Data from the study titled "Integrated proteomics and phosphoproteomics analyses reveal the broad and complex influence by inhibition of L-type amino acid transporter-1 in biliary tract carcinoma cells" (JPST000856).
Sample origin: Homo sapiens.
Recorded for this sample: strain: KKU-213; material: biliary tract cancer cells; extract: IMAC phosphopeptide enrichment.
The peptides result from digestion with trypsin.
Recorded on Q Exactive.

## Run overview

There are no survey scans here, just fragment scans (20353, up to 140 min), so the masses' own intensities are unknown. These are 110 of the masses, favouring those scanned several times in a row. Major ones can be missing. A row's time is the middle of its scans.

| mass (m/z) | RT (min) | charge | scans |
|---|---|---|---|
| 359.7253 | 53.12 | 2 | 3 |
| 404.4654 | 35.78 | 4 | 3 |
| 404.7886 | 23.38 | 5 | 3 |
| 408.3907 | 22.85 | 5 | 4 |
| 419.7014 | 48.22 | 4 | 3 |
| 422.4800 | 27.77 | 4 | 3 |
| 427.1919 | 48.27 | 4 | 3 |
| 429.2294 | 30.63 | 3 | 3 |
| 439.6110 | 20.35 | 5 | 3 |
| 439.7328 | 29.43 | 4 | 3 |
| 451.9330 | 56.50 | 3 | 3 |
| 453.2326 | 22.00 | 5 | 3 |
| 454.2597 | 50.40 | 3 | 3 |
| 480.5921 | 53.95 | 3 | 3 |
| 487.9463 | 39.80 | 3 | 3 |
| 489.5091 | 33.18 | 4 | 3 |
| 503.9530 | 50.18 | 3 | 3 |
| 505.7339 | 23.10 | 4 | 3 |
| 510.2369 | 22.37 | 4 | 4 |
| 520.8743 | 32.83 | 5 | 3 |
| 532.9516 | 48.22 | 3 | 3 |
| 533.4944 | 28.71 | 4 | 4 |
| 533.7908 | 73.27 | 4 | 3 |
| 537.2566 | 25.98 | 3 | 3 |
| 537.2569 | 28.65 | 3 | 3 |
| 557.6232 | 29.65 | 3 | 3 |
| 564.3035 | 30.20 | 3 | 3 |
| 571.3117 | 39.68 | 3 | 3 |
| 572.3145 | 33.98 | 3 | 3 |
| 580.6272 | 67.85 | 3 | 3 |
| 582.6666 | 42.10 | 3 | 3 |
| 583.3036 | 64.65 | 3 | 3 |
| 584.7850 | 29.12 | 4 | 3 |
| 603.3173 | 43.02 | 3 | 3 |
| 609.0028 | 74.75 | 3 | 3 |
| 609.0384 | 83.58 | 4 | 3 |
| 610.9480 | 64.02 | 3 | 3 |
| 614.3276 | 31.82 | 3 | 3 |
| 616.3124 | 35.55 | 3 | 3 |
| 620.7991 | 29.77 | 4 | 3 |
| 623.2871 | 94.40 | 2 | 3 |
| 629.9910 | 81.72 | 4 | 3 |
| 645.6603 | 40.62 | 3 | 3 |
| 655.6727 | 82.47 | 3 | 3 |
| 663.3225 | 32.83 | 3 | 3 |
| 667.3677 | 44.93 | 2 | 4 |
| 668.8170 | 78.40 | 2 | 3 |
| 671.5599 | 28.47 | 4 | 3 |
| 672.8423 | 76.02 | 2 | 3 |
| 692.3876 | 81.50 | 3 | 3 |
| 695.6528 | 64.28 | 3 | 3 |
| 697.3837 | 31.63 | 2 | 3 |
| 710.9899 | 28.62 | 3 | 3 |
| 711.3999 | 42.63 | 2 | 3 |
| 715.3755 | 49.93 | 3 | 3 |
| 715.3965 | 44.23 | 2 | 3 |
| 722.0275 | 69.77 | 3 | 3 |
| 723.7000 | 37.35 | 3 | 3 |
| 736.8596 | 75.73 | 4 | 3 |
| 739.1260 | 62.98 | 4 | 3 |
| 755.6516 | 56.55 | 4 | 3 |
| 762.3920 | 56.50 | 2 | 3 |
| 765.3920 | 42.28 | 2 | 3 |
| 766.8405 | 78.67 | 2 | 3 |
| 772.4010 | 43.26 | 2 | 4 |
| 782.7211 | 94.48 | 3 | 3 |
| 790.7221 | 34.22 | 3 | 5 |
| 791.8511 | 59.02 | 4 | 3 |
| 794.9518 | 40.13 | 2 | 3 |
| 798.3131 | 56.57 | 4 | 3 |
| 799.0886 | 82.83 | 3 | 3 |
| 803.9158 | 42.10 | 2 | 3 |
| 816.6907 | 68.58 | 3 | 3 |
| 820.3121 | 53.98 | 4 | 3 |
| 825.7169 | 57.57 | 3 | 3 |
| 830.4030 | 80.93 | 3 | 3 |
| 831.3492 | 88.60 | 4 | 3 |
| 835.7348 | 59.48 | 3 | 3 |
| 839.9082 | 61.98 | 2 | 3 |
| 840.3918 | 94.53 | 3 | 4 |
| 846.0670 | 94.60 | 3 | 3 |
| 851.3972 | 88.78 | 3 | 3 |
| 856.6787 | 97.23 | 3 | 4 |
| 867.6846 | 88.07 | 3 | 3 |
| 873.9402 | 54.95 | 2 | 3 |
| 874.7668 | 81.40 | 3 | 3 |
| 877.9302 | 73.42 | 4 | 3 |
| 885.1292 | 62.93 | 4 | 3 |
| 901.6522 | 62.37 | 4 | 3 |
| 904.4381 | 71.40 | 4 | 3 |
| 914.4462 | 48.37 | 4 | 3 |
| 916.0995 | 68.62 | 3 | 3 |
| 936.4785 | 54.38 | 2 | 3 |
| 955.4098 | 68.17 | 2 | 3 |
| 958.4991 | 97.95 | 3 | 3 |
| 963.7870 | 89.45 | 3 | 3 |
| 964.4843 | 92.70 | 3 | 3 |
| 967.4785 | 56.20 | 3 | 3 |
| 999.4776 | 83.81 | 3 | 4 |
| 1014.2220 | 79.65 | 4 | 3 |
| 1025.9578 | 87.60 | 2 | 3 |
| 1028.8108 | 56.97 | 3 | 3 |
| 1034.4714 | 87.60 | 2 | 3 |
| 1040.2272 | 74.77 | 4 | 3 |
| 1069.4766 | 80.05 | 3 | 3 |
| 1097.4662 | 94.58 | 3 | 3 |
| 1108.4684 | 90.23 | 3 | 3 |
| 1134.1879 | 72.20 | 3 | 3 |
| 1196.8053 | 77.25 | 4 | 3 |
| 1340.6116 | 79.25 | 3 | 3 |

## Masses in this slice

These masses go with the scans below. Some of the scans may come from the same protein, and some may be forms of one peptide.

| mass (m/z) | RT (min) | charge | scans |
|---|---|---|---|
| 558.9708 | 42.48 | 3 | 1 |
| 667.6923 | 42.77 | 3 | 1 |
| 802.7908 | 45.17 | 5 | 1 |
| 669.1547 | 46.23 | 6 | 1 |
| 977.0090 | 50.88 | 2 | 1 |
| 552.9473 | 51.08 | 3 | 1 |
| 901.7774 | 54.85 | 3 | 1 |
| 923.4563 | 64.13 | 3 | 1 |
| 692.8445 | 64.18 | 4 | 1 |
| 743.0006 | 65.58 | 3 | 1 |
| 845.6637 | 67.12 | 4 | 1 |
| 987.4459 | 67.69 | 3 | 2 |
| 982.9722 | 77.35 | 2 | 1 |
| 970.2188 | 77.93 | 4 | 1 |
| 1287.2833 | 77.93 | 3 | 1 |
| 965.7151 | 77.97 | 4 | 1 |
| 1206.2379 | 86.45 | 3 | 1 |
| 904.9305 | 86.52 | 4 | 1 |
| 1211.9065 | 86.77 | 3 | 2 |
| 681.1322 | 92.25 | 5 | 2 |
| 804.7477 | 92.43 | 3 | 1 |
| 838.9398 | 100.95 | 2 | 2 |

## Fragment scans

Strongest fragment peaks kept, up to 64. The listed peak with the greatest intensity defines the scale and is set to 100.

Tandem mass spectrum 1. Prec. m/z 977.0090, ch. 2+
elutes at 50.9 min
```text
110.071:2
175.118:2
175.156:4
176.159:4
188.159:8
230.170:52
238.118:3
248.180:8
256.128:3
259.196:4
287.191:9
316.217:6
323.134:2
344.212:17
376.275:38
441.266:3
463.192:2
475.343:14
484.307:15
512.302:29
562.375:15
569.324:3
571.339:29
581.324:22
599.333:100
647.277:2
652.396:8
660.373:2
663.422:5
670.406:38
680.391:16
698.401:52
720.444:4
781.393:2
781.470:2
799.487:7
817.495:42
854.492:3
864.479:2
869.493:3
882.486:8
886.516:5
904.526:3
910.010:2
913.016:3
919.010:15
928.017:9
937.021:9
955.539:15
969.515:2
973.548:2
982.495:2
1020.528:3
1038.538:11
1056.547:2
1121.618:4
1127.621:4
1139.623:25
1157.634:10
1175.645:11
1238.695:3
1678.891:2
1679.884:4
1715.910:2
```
Putative IDs:
1. [+229.1629]-GGPASVPSSS[+79.9663]PGTSVK[+229.1629] (confidence 95%)
Matched peaks: 230.170 -> tag ion, 238.118 -> int. PAS-18, 256.128 -> int. PAS, 259.196 -> a1, 287.191 -> b1, 316.217 -> a2, 344.212 -> b2, 376.275 -> y1, 441.266 -> b3, 475.343 -> y2, 484.307 -> a4, 512.302 -> b4, 562.375 -> y3, 571.339 -> a5, 581.324 -> b5-18, 599.333 -> b5, 663.422 -> y4, 670.406 -> a6, 680.391 -> b6-18, 698.401 -> b6, 720.444 -> y5, 799.487 -> y6-18, 817.495 -> y6, 854.492 -> a8, 864.479 -> b8-18, 882.486 -> b8, 886.516 -> y7-98, 928.017 -> parent-98^2, 969.515 -> b9, 973.548 -> y8-98, 1038.538 -> b10-98, 1157.634 -> y10-98

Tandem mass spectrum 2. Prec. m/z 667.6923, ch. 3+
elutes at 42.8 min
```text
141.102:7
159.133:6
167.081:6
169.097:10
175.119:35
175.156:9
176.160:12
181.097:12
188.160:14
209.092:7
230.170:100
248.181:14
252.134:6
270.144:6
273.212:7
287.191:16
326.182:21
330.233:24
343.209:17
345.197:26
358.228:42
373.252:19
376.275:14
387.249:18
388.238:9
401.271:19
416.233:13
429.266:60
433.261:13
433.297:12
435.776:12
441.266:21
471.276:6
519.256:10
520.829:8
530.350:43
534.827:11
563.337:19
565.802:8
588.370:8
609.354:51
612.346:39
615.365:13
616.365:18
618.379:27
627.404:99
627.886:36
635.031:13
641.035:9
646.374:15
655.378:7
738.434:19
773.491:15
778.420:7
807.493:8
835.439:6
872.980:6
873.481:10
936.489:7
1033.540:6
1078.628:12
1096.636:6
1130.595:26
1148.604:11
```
Putative IDs:
1. [+229.1629]-DAK[+229.1629]PPTGPS[+79.9663]PATPAR (confidence 99%)
Matched peaks: 175.119 -> y1, 230.170 -> tag ion, 252.134 -> int. PAT-18, 270.144 -> int. PAT, 326.182 -> y3-17, 343.209 -> y3, 345.197 -> b1, 387.249 -> b3^2, 388.238 -> a2, 416.233 -> b2, 435.776 -> b4^2, 534.827 -> b6^2, 563.337 -> b7^2, 565.802 -> y12-98^2, 612.346 -> y6, 635.031 -> parent-98^3, 646.374 -> b9-98^2, 773.491 -> b3, 778.420 -> y8-98, 835.439 -> y9-98, 936.489 -> y10-98, 1033.540 -> y11-98, 1130.595 -> y12-98

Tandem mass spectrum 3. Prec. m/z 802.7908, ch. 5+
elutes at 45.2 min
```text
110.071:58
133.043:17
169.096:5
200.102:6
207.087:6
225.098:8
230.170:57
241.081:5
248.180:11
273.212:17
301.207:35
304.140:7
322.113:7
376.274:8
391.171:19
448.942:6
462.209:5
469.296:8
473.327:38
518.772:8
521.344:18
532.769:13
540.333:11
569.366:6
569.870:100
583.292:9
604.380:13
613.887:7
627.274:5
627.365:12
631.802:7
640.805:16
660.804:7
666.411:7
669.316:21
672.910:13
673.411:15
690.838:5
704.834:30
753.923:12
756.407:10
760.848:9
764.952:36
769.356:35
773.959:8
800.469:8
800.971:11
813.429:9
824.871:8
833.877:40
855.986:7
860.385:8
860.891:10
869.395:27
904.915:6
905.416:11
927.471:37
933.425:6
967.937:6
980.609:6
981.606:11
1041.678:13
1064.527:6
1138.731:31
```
Putative IDs:
1. [+229.1629]-APAASEGNHTDGAEEAAGSC[+57.0215]AQAPSHS[+79.9663]PPNK[+229.1629]PK[+229.1629] with an M+1 precursor (confidence 99%)
Matched peaks: 110.071 -> immonium H, 133.043 -> immonium C(cam), 169.096 -> int. PA, 200.102 -> int. AQ, 207.087 -> int. SH-18, 225.098 -> int. SH, 230.170 -> tag ion, 273.212 -> a1, 301.207 -> b1, 376.274 -> y1, 469.296 -> b3, 473.327 -> y2, 521.344 -> y5^2, 532.769 -> b9^2, 540.333 -> b4, 569.870 -> y6^2, 583.292 -> b10^2, 604.380 -> y7-98^2, 627.365 -> b5, 631.802 -> b11-18^2, 640.805 -> b11^2, 660.804 -> b12-17^2, 666.411 -> int. PPNK[+229.1629], 669.316 -> b12^2, 672.910 -> y8-98^2, 673.411 -> y8-98^2+i, 704.834 -> b13^2, 756.407 -> b6, 760.848 -> b14-17^2, 764.952 -> y10-98^2, 769.356 -> b14^2, 800.469 -> y11-98^2, 800.971 -> y11-98^2+i, 813.429 -> b7, 824.871 -> b15-18^2, 833.877 -> b15^2, 860.385 -> b16-18^2, 860.891 -> b16-18^2+i, 869.395 -> b16^2, 904.915 -> b17^2, 905.416 -> b17^2+i, 927.471 -> b8, 933.425 -> b18^2, 967.937 -> b19-18^2, 1041.678 -> y5, 1064.527 -> b9, 1138.731 -> y6

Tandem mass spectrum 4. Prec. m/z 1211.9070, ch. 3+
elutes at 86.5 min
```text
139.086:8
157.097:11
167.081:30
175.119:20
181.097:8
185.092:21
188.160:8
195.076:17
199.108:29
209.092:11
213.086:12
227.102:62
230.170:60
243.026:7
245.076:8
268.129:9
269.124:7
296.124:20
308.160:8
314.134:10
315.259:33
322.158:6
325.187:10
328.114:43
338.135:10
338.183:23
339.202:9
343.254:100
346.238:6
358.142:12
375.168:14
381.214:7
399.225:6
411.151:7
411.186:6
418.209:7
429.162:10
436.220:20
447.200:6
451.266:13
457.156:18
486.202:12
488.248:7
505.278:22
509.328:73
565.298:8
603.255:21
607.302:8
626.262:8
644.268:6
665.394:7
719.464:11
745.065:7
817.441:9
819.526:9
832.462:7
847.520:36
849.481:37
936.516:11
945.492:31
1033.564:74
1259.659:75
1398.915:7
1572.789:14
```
Putative IDs:
1. [+229.1629]-IPS[+79.9663]PLQPEM[+15.9949]QGTPDDEPSEPEPSPSTLIYR with an M+1 precursor (confidence 85%)
Matched peaks: 157.097 -> int. PS-28, 167.081 -> int. PS-18, 175.119 -> y1, 181.097 -> int. TP-18, 185.092 -> int. PS, 199.108 -> int. TP, 209.092 -> int. PE-18, 213.086 -> int. PD, 227.102 -> int. PE, 230.170 -> tag ion, 245.076 -> int. DE, 296.124 -> int. TPD-18, 314.134 -> int. TPD, 315.259 -> a1, 328.114 -> int. PDD, 338.183 -> y2, 339.202 -> int. PLQ, 343.254 -> b1, 399.225 -> int. PSTL, 411.186 -> int. PSEP, 429.162 -> int. TPDD, 451.266 -> y3, 457.156 -> int. PDDE, 509.328 -> b3-98, 565.298 -> int. PLQPE, 603.255 -> int. PS[+79.9663]PLQ, 607.302 -> b3, 665.394 -> y5, 719.464 -> b5-98, 817.441 -> b5, 832.462 -> y7-17, 847.520 -> b6-98, 849.481 -> y7, 936.516 -> y8, 945.492 -> b6, 1033.564 -> y9, 1259.659 -> y11, 1572.789 -> y14

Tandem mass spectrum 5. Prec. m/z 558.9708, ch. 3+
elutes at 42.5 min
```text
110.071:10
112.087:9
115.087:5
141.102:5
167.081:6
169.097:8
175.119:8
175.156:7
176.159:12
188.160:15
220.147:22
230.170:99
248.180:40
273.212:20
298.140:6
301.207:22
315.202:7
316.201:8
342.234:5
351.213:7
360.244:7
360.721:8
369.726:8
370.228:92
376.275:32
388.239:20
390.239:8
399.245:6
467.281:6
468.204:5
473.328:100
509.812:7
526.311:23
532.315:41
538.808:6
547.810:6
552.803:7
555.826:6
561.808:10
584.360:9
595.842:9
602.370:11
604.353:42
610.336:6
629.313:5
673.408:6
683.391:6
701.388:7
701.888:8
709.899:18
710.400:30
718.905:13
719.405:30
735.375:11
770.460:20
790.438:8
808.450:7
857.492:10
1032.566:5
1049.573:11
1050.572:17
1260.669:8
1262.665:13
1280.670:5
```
Putative IDs:
1. [+229.1629]-AS[+79.9663]PPRSPAEPK[+229.1629] (confidence 99%)
Matched peaks: 112.087 -> immonium R-17, 141.102 -> int. PA-28, 169.097 -> int. PA, 230.170 -> tag ion, 273.212 -> a1, 298.140 -> int. PAE, 301.207 -> b1, 351.213 -> int. PPR, 360.721 -> b5-98^2, 370.228 -> b2-98, 376.275 -> y1, 467.281 -> b3-98, 468.204 -> b2, 473.328 -> y2, 526.311 -> parent-98^3, 552.803 -> b9-98^2, 555.826 -> y8^2, 584.360 -> y3-18, 595.842 -> y9-17^2, 602.370 -> y3, 604.353 -> y9^2, 673.408 -> y4, 770.460 -> y5, 857.492 -> y6

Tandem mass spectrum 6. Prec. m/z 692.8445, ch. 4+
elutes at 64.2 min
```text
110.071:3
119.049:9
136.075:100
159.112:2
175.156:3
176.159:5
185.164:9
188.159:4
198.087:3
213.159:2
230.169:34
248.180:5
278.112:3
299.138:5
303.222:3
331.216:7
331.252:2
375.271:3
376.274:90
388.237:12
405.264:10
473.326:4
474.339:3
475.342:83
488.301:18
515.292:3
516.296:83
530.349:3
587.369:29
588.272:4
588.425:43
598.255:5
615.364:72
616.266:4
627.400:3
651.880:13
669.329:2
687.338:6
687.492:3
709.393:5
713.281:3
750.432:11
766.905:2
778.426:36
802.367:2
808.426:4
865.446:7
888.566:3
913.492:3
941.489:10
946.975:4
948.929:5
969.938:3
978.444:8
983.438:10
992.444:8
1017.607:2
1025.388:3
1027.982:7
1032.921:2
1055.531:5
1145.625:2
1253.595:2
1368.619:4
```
Putative IDs:
1. [+229.1629]-TGQVYYNT[+79.9663]DDEREGGSVLVK[+229.1629] (confidence 99%)
Matched peaks: 136.075 -> immonium Y, 185.164 -> int. VL-28, 213.159 -> int. VL, 230.169 -> tag ion, 278.112 -> int. YN, 303.222 -> a1, 331.216 -> b1, 376.274 -> y1, 388.237 -> b2, 475.342 -> y2, 488.301 -> a3, 516.296 -> b3, 587.369 -> a4, 588.425 -> y3, 615.364 -> b4, 651.880 -> y10^2, 687.492 -> y4, 709.393 -> y11^2, 750.432 -> a5, 766.905 -> y12^2, 778.426 -> b5, 808.426 -> y13-98^2, 865.446 -> y14-98^2, 888.566 -> y7, 913.492 -> a6, 941.489 -> b6, 946.975 -> y15-98^2, 948.929 -> b15-98^2, 992.444 -> b16-98^2, 1017.607 -> y8, 1032.921 -> b16-17^2, 1055.531 -> b7, 1253.595 -> b9-98, 1368.619 -> b10-98

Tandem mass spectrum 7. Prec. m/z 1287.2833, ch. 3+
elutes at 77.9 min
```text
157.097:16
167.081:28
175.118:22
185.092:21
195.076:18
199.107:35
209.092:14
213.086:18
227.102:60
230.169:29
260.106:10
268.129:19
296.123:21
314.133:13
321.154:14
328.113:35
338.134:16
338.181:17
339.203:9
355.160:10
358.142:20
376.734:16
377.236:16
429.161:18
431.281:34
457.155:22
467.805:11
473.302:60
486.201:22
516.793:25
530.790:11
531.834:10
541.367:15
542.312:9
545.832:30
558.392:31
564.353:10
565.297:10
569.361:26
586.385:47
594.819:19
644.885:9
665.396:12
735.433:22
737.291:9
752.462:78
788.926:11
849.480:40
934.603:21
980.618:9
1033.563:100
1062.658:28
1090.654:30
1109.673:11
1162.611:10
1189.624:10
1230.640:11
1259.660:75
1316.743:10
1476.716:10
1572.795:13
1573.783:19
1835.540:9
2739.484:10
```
Putative IDs:
1. [+229.1629]-SRIPS[+79.9663]PLQPEMQGTPDDEPSEPEPSPSTLIYR (confidence 90%)
Matched peaks: 157.097 -> int. PS-28, 167.081 -> int. PS-18, 175.118 -> y1, 185.092 -> int. PS, 199.107 -> int. TP, 209.092 -> int. PE-18, 213.086 -> int. PD, 227.102 -> int. PE, 230.169 -> tag ion, 260.106 -> int. MQ, 296.123 -> int. TPD-18, 314.133 -> int. TPD, 321.154 -> y2-17, 328.113 -> int. PDD, 338.181 -> y2, 339.203 -> int. PLQ, 355.160 -> int. QPE, 358.142 -> int. PEM, 376.734 -> b5-98^2, 429.161 -> int. TPDD, 457.155 -> int. PDDE, 473.302 -> b2, 486.201 -> int. QPEM, 530.790 -> b7^2, 545.832 -> b8-98^2, 558.392 -> a3, 564.353 -> y4, 565.297 -> int. PLQPE, 569.361 -> b3-17, 586.385 -> b3, 594.819 -> b8^2, 665.396 -> y5, 752.462 -> b5-98, 849.480 -> y7, 1033.563 -> y9, 1090.654 -> b8-98, 1162.611 -> y10, 1259.660 -> y11, 1316.743 -> b10-98, 1572.795 -> y14

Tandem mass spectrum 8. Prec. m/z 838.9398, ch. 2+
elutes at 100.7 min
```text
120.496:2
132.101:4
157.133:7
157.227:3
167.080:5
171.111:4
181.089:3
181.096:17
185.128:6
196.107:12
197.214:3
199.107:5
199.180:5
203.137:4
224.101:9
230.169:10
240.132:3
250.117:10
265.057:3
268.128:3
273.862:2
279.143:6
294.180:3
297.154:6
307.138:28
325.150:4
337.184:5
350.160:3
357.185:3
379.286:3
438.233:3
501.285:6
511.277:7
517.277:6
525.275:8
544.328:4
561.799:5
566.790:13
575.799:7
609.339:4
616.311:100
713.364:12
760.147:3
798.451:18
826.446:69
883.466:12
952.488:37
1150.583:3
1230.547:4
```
Putative IDs:
1. [+229.1629]-PSSDPLGS[+79.9663]PTLLAL (confidence 99%)
Matched peaks: 132.101 -> y1, 171.111 -> int. LG, 181.096 -> int. PT-18, 185.128 -> y2-18, 199.107 -> int. PT, 203.137 -> y2, 230.169 -> tag ion, 265.057 -> int. S[+79.9663]P, 501.285 -> b3, 616.311 -> b4, 713.364 -> b5, 798.451 -> a6, 826.446 -> b6, 883.466 -> b7, 952.488 -> b8-98, 1150.583 -> b10-98, 1230.547 -> b10-18

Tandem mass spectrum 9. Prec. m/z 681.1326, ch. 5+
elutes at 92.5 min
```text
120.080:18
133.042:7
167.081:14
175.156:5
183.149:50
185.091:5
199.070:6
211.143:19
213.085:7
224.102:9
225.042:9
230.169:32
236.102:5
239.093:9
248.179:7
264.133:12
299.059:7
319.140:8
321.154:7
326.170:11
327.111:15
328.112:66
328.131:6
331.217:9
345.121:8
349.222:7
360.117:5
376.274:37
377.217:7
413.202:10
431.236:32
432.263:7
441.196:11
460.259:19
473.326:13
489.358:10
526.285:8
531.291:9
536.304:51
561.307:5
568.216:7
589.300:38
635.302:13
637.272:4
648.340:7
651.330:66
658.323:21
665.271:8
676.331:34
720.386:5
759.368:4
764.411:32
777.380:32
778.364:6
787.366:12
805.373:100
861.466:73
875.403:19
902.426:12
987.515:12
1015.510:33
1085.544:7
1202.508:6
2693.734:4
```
Putative IDs:
1. [+229.1629]-TEESEPLPSC[+57.0215]PGS[+79.9663]PPLPDDLLPLDC[+57.0215]K[+229.1629] (confidence 60%)
2. [+229.1629]-TEESEPLPS[+79.9663]C[+57.0215]PGSPPLPDDLLPLDC[+57.0215]K[+229.1629] (confidence 30%)
Matched peaks for the leading candidate: 133.042 -> immonium C(cam), 167.081 -> int. PS-18, 183.149 -> int. PL-28, 185.091 -> int. PS, 211.143 -> int. PL, 213.085 -> int. PD, 230.169 -> tag ion, 326.170 -> y3^2, 327.111 -> int. PSC[+57.0215]-18, 328.112 -> int. PDD, 331.217 -> b1, 345.121 -> int. PSC[+57.0215], 376.274 -> y1, 431.236 -> y5^2, 432.263 -> a2, 441.196 -> int. LPDD, 460.259 -> b2, 536.304 -> y2, 561.307 -> a3, 589.300 -> b3, 635.302 -> int. PPLPDD, 648.340 -> a4, 651.330 -> y3, 658.323 -> b4-18, 676.331 -> b4, 764.411 -> y4, 777.380 -> a5, 787.366 -> b5-18, 805.373 -> b5, 861.466 -> y5, 902.426 -> b6, 987.515 -> a7, 1015.510 -> b7

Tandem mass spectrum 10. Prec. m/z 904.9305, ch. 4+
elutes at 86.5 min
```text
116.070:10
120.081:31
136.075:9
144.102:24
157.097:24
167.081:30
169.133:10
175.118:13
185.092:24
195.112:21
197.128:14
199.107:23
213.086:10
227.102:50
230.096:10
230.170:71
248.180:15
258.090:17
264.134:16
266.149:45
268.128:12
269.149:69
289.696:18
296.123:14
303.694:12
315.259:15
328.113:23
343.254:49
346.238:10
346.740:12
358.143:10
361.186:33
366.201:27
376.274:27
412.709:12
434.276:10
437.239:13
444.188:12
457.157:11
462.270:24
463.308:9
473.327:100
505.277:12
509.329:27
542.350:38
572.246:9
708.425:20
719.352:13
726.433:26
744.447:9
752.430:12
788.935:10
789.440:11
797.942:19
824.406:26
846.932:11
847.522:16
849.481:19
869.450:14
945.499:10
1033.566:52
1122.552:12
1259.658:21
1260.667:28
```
Against scan 7, the neutral mass is about 243.14 Da lighter. Recurring here: scan 7's y1, y7, y9 and y11. Shifted by that mass: that scan's b3 to 343.254 (b1 here).
Putative IDs:
1. [+229.1629]-IPS[+79.9663]PLQPEMQGTPDDEPSEPEPSPSTLIYR (confidence 90%)
Matched peaks: 136.075 -> immonium Y, 175.118 -> y1, 230.170 -> tag ion, 315.259 -> a1, 343.254 -> b1, 509.329 -> b3-98, 752.430 -> y6, 847.522 -> b6-98, 849.481 -> y7, 945.499 -> b6, 1033.566 -> y9, 1259.658 -> y11, 1260.667 -> y11+i

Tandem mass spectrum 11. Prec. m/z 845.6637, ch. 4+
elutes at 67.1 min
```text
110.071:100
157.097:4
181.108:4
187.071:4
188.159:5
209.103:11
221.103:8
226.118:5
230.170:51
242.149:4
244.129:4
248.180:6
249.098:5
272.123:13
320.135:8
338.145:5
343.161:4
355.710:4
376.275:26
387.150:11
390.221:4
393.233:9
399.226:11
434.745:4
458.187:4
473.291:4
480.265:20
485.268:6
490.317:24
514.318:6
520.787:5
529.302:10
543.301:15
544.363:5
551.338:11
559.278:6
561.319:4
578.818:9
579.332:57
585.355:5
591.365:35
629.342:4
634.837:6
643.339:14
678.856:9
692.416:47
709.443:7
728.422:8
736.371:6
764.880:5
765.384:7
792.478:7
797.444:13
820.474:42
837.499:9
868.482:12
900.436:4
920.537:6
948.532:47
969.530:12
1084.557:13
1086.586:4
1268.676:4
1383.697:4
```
Putative IDs:
1. [+229.1629]-YSVLQQHAEANGVDGVDALDTAS[+79.9663]HTNK[+229.1629] with an M+1 precursor (confidence 85%)
2. [+229.1629]-YSVLQQHAEAN[+0.9840]GVDGVDALDT[+79.9663]ASHTNK[+229.1629] (confidence 15%)
Matched peaks for the leading candidate: 110.071 -> immonium H, 157.097 -> int. GV, 181.108 -> int. HA-28, 187.071 -> int. DA, 209.103 -> int. HA, 230.170 -> tag ion, 242.149 -> int. LQ, 272.123 -> int. AEA, 320.135 -> int. HAE-18, 338.145 -> int. HAE, 343.161 -> int. GVDA, 355.710 -> y4-18^2, 376.275 -> y1, 387.150 -> int. DGVD, 393.233 -> b1, 399.226 -> y5-98^2, 434.745 -> y6-98^2, 473.291 -> y2-17, 480.265 -> b2, 485.268 -> y7-98^2, 490.317 -> y2, 543.301 -> b7^2, 551.338 -> a3, 561.319 -> b3-18, 578.818 -> b8^2, 579.332 -> b3, 591.365 -> y3, 643.339 -> b9^2, 678.856 -> b10^2, 692.416 -> b4, 728.422 -> y4, 792.478 -> a5, 797.444 -> y5-98, 820.474 -> b5, 868.482 -> y6-98, 920.537 -> a6, 948.532 -> b6, 969.530 -> y7-98, 1084.557 -> y8-98, 1268.676 -> y10-98, 1383.697 -> y11-98

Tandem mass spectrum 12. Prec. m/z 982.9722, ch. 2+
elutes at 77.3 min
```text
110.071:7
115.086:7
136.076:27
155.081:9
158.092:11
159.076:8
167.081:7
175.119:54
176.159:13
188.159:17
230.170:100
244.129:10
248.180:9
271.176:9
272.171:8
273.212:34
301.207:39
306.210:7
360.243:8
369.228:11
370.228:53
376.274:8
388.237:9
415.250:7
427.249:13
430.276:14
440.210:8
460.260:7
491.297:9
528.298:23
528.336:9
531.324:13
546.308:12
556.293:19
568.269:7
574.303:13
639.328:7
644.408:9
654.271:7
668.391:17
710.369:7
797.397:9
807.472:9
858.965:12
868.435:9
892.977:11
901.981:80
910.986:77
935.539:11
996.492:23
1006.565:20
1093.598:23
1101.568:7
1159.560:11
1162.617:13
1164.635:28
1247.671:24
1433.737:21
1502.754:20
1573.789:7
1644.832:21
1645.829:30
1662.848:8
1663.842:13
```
Putative IDs:
1. [+229.1629]-AS[+79.9663]GEM[+15.9949]ASAQYITAALR (confidence 99%)
Matched peaks: 136.076 -> immonium Y, 158.092 -> y1-17, 175.119 -> y1, 230.170 -> tag ion, 244.129 -> int. TAA, 271.176 -> y2-17, 273.212 -> a1, 301.207 -> b1, 370.228 -> b2-98, 427.249 -> b3-98, 430.276 -> y4, 440.210 -> a2, 531.324 -> y5, 556.293 -> b4-98, 574.303 -> y11-17^2, 644.408 -> y6, 654.271 -> b4, 807.472 -> y7, 1006.565 -> y9, 1093.598 -> y10, 1164.635 -> y11, 1247.671 -> y12-64, 1433.737 -> y14-64

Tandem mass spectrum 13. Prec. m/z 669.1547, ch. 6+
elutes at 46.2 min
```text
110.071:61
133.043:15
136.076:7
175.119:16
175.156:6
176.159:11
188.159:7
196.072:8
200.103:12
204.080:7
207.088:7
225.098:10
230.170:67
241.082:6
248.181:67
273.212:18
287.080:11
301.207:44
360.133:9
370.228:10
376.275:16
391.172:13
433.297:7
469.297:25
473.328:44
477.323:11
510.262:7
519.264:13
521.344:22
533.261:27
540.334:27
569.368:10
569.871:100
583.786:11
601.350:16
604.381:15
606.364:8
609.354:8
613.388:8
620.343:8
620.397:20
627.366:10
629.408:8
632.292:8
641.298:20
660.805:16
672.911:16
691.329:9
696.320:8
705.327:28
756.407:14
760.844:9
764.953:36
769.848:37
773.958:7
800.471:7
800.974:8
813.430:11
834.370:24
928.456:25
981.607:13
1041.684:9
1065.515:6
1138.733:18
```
Putative IDs:
1. [+229.1629]-APAASEGN[+0.9840]HT[+79.9663]DGAEEAAGSC[+57.0215]AQAPSHSPPNK[+229.1629]PK[+229.1629] (confidence 90%)
Matched peaks: 110.071 -> immonium H, 133.043 -> immonium C(cam), 200.103 -> int. AQ, 207.088 -> int. SH-18, 225.098 -> int. SH, 230.170 -> tag ion, 273.212 -> a1, 301.207 -> b1, 360.133 -> int. C[+57.0215]AQ, 376.275 -> y1, 469.297 -> b3, 473.328 -> y2, 521.344 -> y5^2, 533.261 -> b9^2, 540.334 -> b4, 569.871 -> y6^2, 604.381 -> y7-18^2, 609.354 -> b5-18, 613.388 -> y7^2, 627.366 -> b5, 632.292 -> b11-98^2, 660.805 -> b12-98^2, 672.911 -> y8-18^2, 696.320 -> b13-98^2, 756.407 -> b6, 760.844 -> b14-98^2, 764.953 -> y10-18^2, 773.958 -> y10^2, 800.471 -> y11-18^2, 800.974 -> y11-18^2+i, 813.430 -> b7, 928.456 -> b8, 1041.684 -> y5, 1065.515 -> b9, 1138.733 -> y6

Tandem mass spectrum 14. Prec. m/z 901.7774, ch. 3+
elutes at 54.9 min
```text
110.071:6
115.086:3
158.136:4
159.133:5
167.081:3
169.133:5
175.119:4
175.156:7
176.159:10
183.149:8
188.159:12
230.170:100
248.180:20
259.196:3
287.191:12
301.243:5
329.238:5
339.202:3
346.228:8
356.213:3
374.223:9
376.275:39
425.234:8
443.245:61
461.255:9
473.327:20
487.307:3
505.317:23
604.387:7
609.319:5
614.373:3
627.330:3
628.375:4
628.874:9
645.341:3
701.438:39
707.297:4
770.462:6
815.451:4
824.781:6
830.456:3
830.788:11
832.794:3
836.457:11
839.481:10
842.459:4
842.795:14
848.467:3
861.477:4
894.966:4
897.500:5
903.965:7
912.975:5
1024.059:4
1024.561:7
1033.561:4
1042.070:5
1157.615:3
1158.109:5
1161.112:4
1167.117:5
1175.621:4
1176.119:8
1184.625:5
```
Putative IDs:
1. [+229.1629]-GSSPSIRPIQGSQGSS[+79.9663]S[+79.9663]PVEK[+229.1629] (confidence 35%)
2. [+229.1629]-GSSPSIRPIQGSQGS[+79.9663]SS[+79.9663]PVEK[+229.1629] (confidence 25%)
3. [+229.1629]-GSSPSIRPIQGS[+79.9663]QGSSS[+79.9663]PVEK[+229.1629] (confidence 20%)
Matched peaks for the leading candidate: 230.170 -> tag ion, 259.196 -> a1, 287.191 -> b1, 339.202 -> int. PIQ, 346.228 -> a2, 356.213 -> b2-18, 374.223 -> b2, 376.275 -> y1, 443.245 -> b3-18, 461.255 -> b3, 487.307 -> y2-18, 505.317 -> y2, 604.387 -> y3, 627.330 -> b5-18, 645.341 -> b5, 701.438 -> y4, 770.462 -> y5-98, 897.500 -> b7-17

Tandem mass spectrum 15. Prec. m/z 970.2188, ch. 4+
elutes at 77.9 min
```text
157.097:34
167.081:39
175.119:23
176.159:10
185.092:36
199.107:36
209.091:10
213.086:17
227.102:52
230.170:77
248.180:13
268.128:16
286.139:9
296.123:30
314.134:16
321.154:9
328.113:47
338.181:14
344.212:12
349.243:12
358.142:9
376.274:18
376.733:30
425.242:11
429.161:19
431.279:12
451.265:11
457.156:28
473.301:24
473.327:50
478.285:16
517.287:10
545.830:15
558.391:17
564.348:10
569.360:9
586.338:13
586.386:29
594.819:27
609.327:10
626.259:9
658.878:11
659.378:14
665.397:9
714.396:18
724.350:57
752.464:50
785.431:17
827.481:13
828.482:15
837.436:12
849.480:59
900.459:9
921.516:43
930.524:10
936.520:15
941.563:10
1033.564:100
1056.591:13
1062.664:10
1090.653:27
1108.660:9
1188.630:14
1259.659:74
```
Putative IDs:
1. [+229.1629]-SRIPS[+79.9663]PLQPEM[+15.9949]QGTPDDEPSEPEPSPSTLIYR with an M+2 precursor (confidence 85%)
Matched peaks: 175.119 -> y1, 230.170 -> tag ion, 268.128 -> int. PST-18, 286.139 -> int. PST, 296.123 -> int. TPD-18, 314.134 -> int. TPD, 321.154 -> y2-17, 328.113 -> int. PDD, 338.181 -> y2, 376.733 -> b5-98^2, 425.242 -> y7^2, 429.161 -> int. TPDD, 451.265 -> y3, 457.156 -> int. PDDE, 473.301 -> b2, 517.287 -> y9^2, 545.830 -> b8-98^2, 558.391 -> a3, 564.348 -> y4, 569.360 -> b3-17, 586.386 -> b3, 594.819 -> b8^2, 658.878 -> b10-98^2, 659.378 -> b10-98^2+i, 665.397 -> y5, 752.464 -> b5-98, 849.480 -> y7, 936.520 -> y8, 1033.564 -> y9, 1090.653 -> b8-98, 1188.630 -> b8, 1259.659 -> y11

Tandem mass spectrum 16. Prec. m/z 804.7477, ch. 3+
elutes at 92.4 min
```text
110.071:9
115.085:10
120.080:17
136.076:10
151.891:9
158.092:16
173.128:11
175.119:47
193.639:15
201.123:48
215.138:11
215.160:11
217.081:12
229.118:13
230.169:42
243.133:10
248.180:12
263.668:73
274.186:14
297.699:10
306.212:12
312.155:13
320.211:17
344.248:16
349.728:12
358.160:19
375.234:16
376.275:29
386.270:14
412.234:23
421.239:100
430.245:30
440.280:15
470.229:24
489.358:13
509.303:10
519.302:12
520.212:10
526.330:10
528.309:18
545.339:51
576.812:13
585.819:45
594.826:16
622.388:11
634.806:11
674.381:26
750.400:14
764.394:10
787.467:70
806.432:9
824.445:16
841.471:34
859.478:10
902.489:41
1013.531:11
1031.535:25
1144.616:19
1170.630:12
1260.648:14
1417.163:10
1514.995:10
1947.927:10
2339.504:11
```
Putative IDs:
1. [+229.1629]-RAS[+79.9663]LSDLTDLEDIEGLTVR (confidence 99%)
Matched peaks: 158.092 -> y1-17, 173.128 -> int. LS-28, 175.119 -> y1, 193.639 -> b1^2, 201.123 -> int. LS, 215.138 -> int. LT, 217.081 -> int. TD, 229.118 -> int. DL, 230.169 -> tag ion, 243.133 -> int. LE, 263.668 -> b3-98^2, 274.186 -> y2, 320.211 -> b4-98^2, 358.160 -> int. DLE, 375.234 -> y3, 386.270 -> b1, 421.239 -> b6-98^2, 440.280 -> b2-17, 470.229 -> b6^2, 526.330 -> b3-98, 528.309 -> y5-17, 545.339 -> y5, 585.819 -> b9-98^2, 634.806 -> b9^2, 674.381 -> y6, 764.394 -> b12-98^2, 787.467 -> y7, 841.471 -> b6-98, 902.489 -> y8, 1013.531 -> y9-18, 1031.535 -> y9, 1144.616 -> y10, 1170.630 -> b9-98

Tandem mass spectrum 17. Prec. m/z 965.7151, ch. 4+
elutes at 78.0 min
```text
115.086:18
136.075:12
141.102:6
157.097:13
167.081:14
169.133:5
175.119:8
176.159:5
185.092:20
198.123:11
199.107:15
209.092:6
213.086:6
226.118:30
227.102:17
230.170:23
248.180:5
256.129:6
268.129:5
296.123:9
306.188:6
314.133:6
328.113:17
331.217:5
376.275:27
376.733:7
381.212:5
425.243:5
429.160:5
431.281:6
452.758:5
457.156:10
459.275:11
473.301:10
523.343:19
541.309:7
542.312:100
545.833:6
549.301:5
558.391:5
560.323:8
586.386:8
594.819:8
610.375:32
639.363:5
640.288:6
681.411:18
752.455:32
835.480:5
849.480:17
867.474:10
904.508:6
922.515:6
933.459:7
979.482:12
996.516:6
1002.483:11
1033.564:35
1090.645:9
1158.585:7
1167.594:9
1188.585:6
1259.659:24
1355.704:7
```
Same neutral mass as scan 7, in a different charge state and at about the same time. Recurring here: that scan's b2, b3, b8^2, y1, y7, y9 and y11.
Putative IDs:
1. [+229.1629]-SRIPS[+79.9663]PLQPEMQGTPDDEPSEPEPSPSTLIYR (confidence 90%)
Matched peaks: 136.075 -> immonium Y, 175.119 -> y1, 230.170 -> tag ion, 256.129 -> int. GTP, 296.123 -> int. TPD-18, 314.133 -> int. TPD, 328.113 -> int. PDD, 376.733 -> b5-98^2, 425.243 -> y7^2, 429.160 -> int. TPDD, 457.156 -> int. PDDE, 473.301 -> b2, 545.833 -> b8-98^2, 558.391 -> a3, 586.386 -> b3, 594.819 -> b8^2, 752.455 -> b5-98, 849.480 -> y7, 1033.564 -> y9, 1090.645 -> b8-98, 1259.659 -> y11

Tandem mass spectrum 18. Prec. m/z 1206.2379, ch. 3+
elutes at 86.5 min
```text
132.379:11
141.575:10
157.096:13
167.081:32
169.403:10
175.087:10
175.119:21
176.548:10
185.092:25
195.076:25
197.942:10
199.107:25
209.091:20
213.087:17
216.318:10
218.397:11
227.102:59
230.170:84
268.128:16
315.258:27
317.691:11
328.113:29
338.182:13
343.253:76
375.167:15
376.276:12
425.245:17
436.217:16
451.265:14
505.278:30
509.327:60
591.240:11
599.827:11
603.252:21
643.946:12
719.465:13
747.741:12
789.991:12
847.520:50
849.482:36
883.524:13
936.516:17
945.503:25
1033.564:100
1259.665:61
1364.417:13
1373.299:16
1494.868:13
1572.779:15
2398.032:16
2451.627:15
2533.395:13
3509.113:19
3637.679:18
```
Same neutral mass as scan 10, at another charge and at about the same time. Shared peaks include that scan's b1, b6, y1, y7, y9 and y11.
Putative IDs:
1. [+229.1629]-IPS[+79.9663]PLQPEMQGTPDDEPSEPEPSPSTLIYR (confidence 90%)
Matched peaks: 157.096 -> int. PS-28, 167.081 -> int. PS-18, 175.119 -> y1, 185.092 -> int. PS, 199.107 -> int. TP, 209.091 -> int. PE-18, 213.087 -> int. PD, 227.102 -> int. PE, 230.170 -> tag ion, 315.258 -> a1, 328.113 -> int. PDD, 338.182 -> y2, 343.253 -> b1, 425.245 -> y7^2, 451.265 -> y3, 509.327 -> b3-98, 603.252 -> int. PS[+79.9663]PLQ, 719.465 -> b5-98, 847.520 -> b6-98, 849.482 -> y7, 936.516 -> y8, 945.503 -> b6, 1033.564 -> y9, 1259.665 -> y11, 1572.779 -> y14

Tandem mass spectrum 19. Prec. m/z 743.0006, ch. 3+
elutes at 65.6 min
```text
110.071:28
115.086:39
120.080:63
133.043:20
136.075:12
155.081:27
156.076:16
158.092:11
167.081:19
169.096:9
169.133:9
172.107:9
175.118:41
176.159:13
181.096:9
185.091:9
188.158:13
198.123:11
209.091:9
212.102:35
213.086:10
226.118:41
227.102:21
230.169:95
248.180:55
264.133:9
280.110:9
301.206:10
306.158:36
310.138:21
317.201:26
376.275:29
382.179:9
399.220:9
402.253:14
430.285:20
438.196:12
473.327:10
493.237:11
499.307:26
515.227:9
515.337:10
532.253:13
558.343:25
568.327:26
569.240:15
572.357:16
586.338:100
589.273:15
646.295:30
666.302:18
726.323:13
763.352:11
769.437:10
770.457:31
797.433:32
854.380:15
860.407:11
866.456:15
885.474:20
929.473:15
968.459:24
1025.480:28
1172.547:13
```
Putative IDs:
1. [+229.1629]-SLS[+79.9663]SPNC[+57.0215]FGPQPGGPEMR (confidence 60%)
2. [+229.1629]-SLSS[+79.9663]PNC[+57.0215]FGPQPGGPEMR (confidence 40%)
Matched peaks for the leading candidate: 120.080 -> immonium F, 133.043 -> immonium C(cam), 158.092 -> y1-17, 175.118 -> y1, 212.102 -> int. PGG, 230.169 -> tag ion, 306.158 -> y2, 317.201 -> b1, 430.285 -> b2, 438.196 -> int. PGGPE, 499.307 -> b3-98, 515.227 -> y4-17, 532.253 -> y4, 569.240 -> int. PGGPEM, 586.338 -> b4-98, 589.273 -> y5, 646.295 -> y6, 666.302 -> b4-18, 726.323 -> y7-17, 763.352 -> b5-18, 797.433 -> b6-98, 854.380 -> y8-17, 968.459 -> y9, 1025.480 -> y10, 1172.547 -> y11

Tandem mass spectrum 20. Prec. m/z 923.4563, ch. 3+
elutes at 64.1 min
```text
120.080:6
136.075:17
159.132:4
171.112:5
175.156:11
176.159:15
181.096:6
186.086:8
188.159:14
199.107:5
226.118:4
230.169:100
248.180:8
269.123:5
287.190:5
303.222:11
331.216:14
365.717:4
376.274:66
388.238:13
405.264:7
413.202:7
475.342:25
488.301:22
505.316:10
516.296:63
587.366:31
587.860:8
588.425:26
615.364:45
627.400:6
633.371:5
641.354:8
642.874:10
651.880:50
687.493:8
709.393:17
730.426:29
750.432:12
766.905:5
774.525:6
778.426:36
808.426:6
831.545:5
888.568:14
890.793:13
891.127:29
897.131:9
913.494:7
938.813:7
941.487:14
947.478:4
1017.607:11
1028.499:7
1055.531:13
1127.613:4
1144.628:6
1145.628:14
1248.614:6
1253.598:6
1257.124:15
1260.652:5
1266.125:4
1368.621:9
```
The same neutral mass as scan 6, at another charge and at about the same time. Shared peaks include that scan's y2, y3, y4, y7, y8, y10^2, y11^2 and y12^2.
Putative IDs:
1. [+229.1629]-TGQVYYNT[+79.9663]DDEREGGSVLVK[+229.1629] (confidence 99%)
Matched peaks: 136.075 -> immonium Y, 186.086 -> int. GQ, 230.169 -> tag ion, 303.222 -> a1, 331.216 -> b1, 376.274 -> y1, 388.238 -> b2, 475.342 -> y2, 488.301 -> a3, 516.296 -> b3, 587.366 -> a4, 588.425 -> y3, 615.364 -> b4, 642.874 -> y10-18^2, 651.880 -> y10^2, 687.493 -> y4, 709.393 -> y11^2, 750.432 -> a5, 766.905 -> y12^2, 774.525 -> y5, 778.426 -> b5, 808.426 -> y13-98^2, 831.545 -> y6, 888.568 -> y7, 890.793 -> parent-98^3, 891.127 -> parent-98^3+i, 913.494 -> a6, 941.487 -> b6, 1017.607 -> y8, 1028.499 -> y16-98^2, 1055.531 -> b7, 1253.598 -> b9-98, 1368.621 -> b10-98

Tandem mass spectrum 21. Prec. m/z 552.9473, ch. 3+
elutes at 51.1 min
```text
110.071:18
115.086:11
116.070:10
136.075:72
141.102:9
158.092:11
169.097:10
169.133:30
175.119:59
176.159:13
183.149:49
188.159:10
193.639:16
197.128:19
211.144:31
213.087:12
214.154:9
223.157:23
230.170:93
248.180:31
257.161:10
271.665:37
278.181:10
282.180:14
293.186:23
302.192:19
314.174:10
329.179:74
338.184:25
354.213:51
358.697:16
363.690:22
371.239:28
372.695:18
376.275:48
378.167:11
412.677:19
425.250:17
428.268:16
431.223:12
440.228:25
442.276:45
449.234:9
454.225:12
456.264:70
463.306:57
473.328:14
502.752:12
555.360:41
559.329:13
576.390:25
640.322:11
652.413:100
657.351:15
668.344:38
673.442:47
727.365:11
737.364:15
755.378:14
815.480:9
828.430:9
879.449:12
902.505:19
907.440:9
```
Putative IDs:
1. [+229.1629]-RSS[+79.9663]DSYPLAPVR (confidence 75%)
2. [+229.1629]-RS[+79.9663]SDSYPLAPVR (confidence 20%)
Matched peaks for the leading candidate: 136.075 -> immonium Y, 141.102 -> int. AP-28, 158.092 -> y1-17, 169.097 -> int. AP, 169.133 -> int. PV-28, 175.119 -> y1, 183.149 -> int. PL-28, 193.639 -> b1^2, 197.128 -> int. PV, 211.144 -> int. PL, 230.170 -> tag ion, 257.161 -> y2-17, 271.665 -> b3-98^2, 278.181 -> y5^2, 282.180 -> int. PLA, 329.179 -> b4-98^2, 354.213 -> y3-17, 371.239 -> y3, 372.695 -> b5-98^2, 378.167 -> b4^2, 412.677 -> b5-18^2, 425.250 -> y4-17, 442.276 -> y4, 454.225 -> b6-98^2, 502.752 -> b7-98^2, 555.360 -> y5, 652.413 -> y6, 657.351 -> b4-98, 815.480 -> y7, 902.505 -> y8, 907.440 -> b6-98

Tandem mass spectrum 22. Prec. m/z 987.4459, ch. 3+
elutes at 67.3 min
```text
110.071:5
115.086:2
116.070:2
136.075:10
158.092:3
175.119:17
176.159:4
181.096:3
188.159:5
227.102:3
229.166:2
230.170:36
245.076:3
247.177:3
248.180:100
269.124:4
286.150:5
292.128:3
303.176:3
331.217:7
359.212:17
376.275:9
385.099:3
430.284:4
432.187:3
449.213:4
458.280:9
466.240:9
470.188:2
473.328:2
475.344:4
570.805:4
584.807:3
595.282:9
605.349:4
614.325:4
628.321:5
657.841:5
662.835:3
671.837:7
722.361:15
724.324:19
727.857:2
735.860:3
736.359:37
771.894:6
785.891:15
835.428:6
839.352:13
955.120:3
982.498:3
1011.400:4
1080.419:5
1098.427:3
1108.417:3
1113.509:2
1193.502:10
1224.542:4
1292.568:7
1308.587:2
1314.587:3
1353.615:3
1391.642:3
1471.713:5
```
Putative IDs: none found

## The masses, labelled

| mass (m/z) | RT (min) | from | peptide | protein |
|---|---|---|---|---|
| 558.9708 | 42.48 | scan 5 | [+229.1629]-AS[+79.9663]PPRSPAEPK[+229.1629] | C6orf132 |
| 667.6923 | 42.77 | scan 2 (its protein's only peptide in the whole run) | [+229.1629]-DAK[+229.1629]PPTGPS[+79.9663]PATPAR | P2RY2 (rests on one peptide) |
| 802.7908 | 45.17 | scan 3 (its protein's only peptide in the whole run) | [+229.1629]-APAASEGNHTDGAEEAAGSC[+57.0215]AQAPSHS[+79.9663]PPNK[+229.1629]PK[+229.1629] with an M+1 precursor | BAP1 (rests on one peptide) |
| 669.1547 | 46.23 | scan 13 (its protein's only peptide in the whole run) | [+229.1629]-APAASEGN[+0.9840]HT[+79.9663]DGAEEAAGSC[+57.0215]AQAPSHSPPNK[+229.1629]PK[+229.1629] | BAP1 (rests on one peptide) |
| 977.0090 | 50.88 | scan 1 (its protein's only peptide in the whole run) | [+229.1629]-GGPASVPSSS[+79.9663]PGTSVK[+229.1629] | DYNC1LI2 (rests on one peptide) |
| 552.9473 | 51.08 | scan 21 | [+229.1629]-RSS[+79.9663]DSYPLAPVR (site uncertain) | ARHGAP29 |
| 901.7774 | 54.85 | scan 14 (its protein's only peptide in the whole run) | [+229.1629]-GSSPSIRPIQGSQGSS[+79.9663]S[+79.9663]PVEK[+229.1629] (site uncertain) | BAP1 (rests on one peptide) |
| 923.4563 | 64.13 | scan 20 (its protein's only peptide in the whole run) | [+229.1629]-TGQVYYNT[+79.9663]DDEREGGSVLVK[+229.1629] | GRHL2 (rests on one peptide) |
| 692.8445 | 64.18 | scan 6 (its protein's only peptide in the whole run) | [+229.1629]-TGQVYYNT[+79.9663]DDEREGGSVLVK[+229.1629] | GRHL2 (rests on one peptide) |
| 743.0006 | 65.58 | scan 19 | [+229.1629]-SLS[+79.9663]SPNC[+57.0215]FGPQPGGPEMR (site uncertain) | C6orf132 |
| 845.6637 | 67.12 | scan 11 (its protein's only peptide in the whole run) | [+229.1629]-YSVLQQHAEANGVDGVDALDTAS[+79.9663]HTNK[+229.1629] with an M+1 precursor (modification uncertain) | SORT1 (rests on one peptide) |
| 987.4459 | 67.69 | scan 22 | unassigned | - |
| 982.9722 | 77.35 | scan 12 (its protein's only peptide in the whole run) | [+229.1629]-AS[+79.9663]GEM[+15.9949]ASAQYITAALR | USP14 (rests on one peptide) |
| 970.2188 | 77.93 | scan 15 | [+229.1629]-SRIPS[+79.9663]PLQPEM[+15.9949]QGTPDDEPSEPEPSPSTLIYR with an M+2 precursor | LIN37 |
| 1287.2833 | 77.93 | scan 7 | [+229.1629]-SRIPS[+79.9663]PLQPEMQGTPDDEPSEPEPSPSTLIYR | LIN37 |
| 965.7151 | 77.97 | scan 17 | [+229.1629]-SRIPS[+79.9663]PLQPEMQGTPDDEPSEPEPSPSTLIYR | LIN37 |
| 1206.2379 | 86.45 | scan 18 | [+229.1629]-IPS[+79.9663]PLQPEMQGTPDDEPSEPEPSPSTLIYR | LIN37 |
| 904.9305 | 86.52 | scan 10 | [+229.1629]-IPS[+79.9663]PLQPEMQGTPDDEPSEPEPSPSTLIYR | LIN37 |
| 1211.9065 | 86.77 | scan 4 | [+229.1629]-IPS[+79.9663]PLQPEM[+15.9949]QGTPDDEPSEPEPSPSTLIYR with an M+1 precursor | LIN37 |
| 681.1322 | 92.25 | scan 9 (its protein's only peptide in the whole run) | [+229.1629]-TEESEPLPSC[+57.0215]PGS[+79.9663]PPLPDDLLPLDC[+57.0215]K[+229.1629] (site uncertain) | SUPT7L (rests on one peptide) |
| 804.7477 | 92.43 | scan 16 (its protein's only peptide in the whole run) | [+229.1629]-RAS[+79.9663]LSDLTDLEDIEGLTVR | RFFL (rests on one peptide) |
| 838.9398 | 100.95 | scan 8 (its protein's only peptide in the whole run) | [+229.1629]-PSSDPLGS[+79.9663]PTLLAL | FOSL1 (rests on one peptide) |

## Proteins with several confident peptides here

- Scans 3, 13 and 14: 2 peptides of Ubiquitin carboxyl-terminal hydrolase BAP1 (BAP1, Q92560). These scans cover residues 301-333 and 581-601 of its 729 residues.
- Scans 4, 7, 10, 15, 17 and 18: 2 peptides of Protein lin-37 homolog (LIN37, Q96GY3). These scans cover residues 178-209 of its 246 residues.
- Scans 5 and 19: 2 peptides of Uncharacterized protein C6orf132 (C6orf132, Q5T0Z8). These scans cover residues 274-284 and 1085-1102 of its 1188 residues.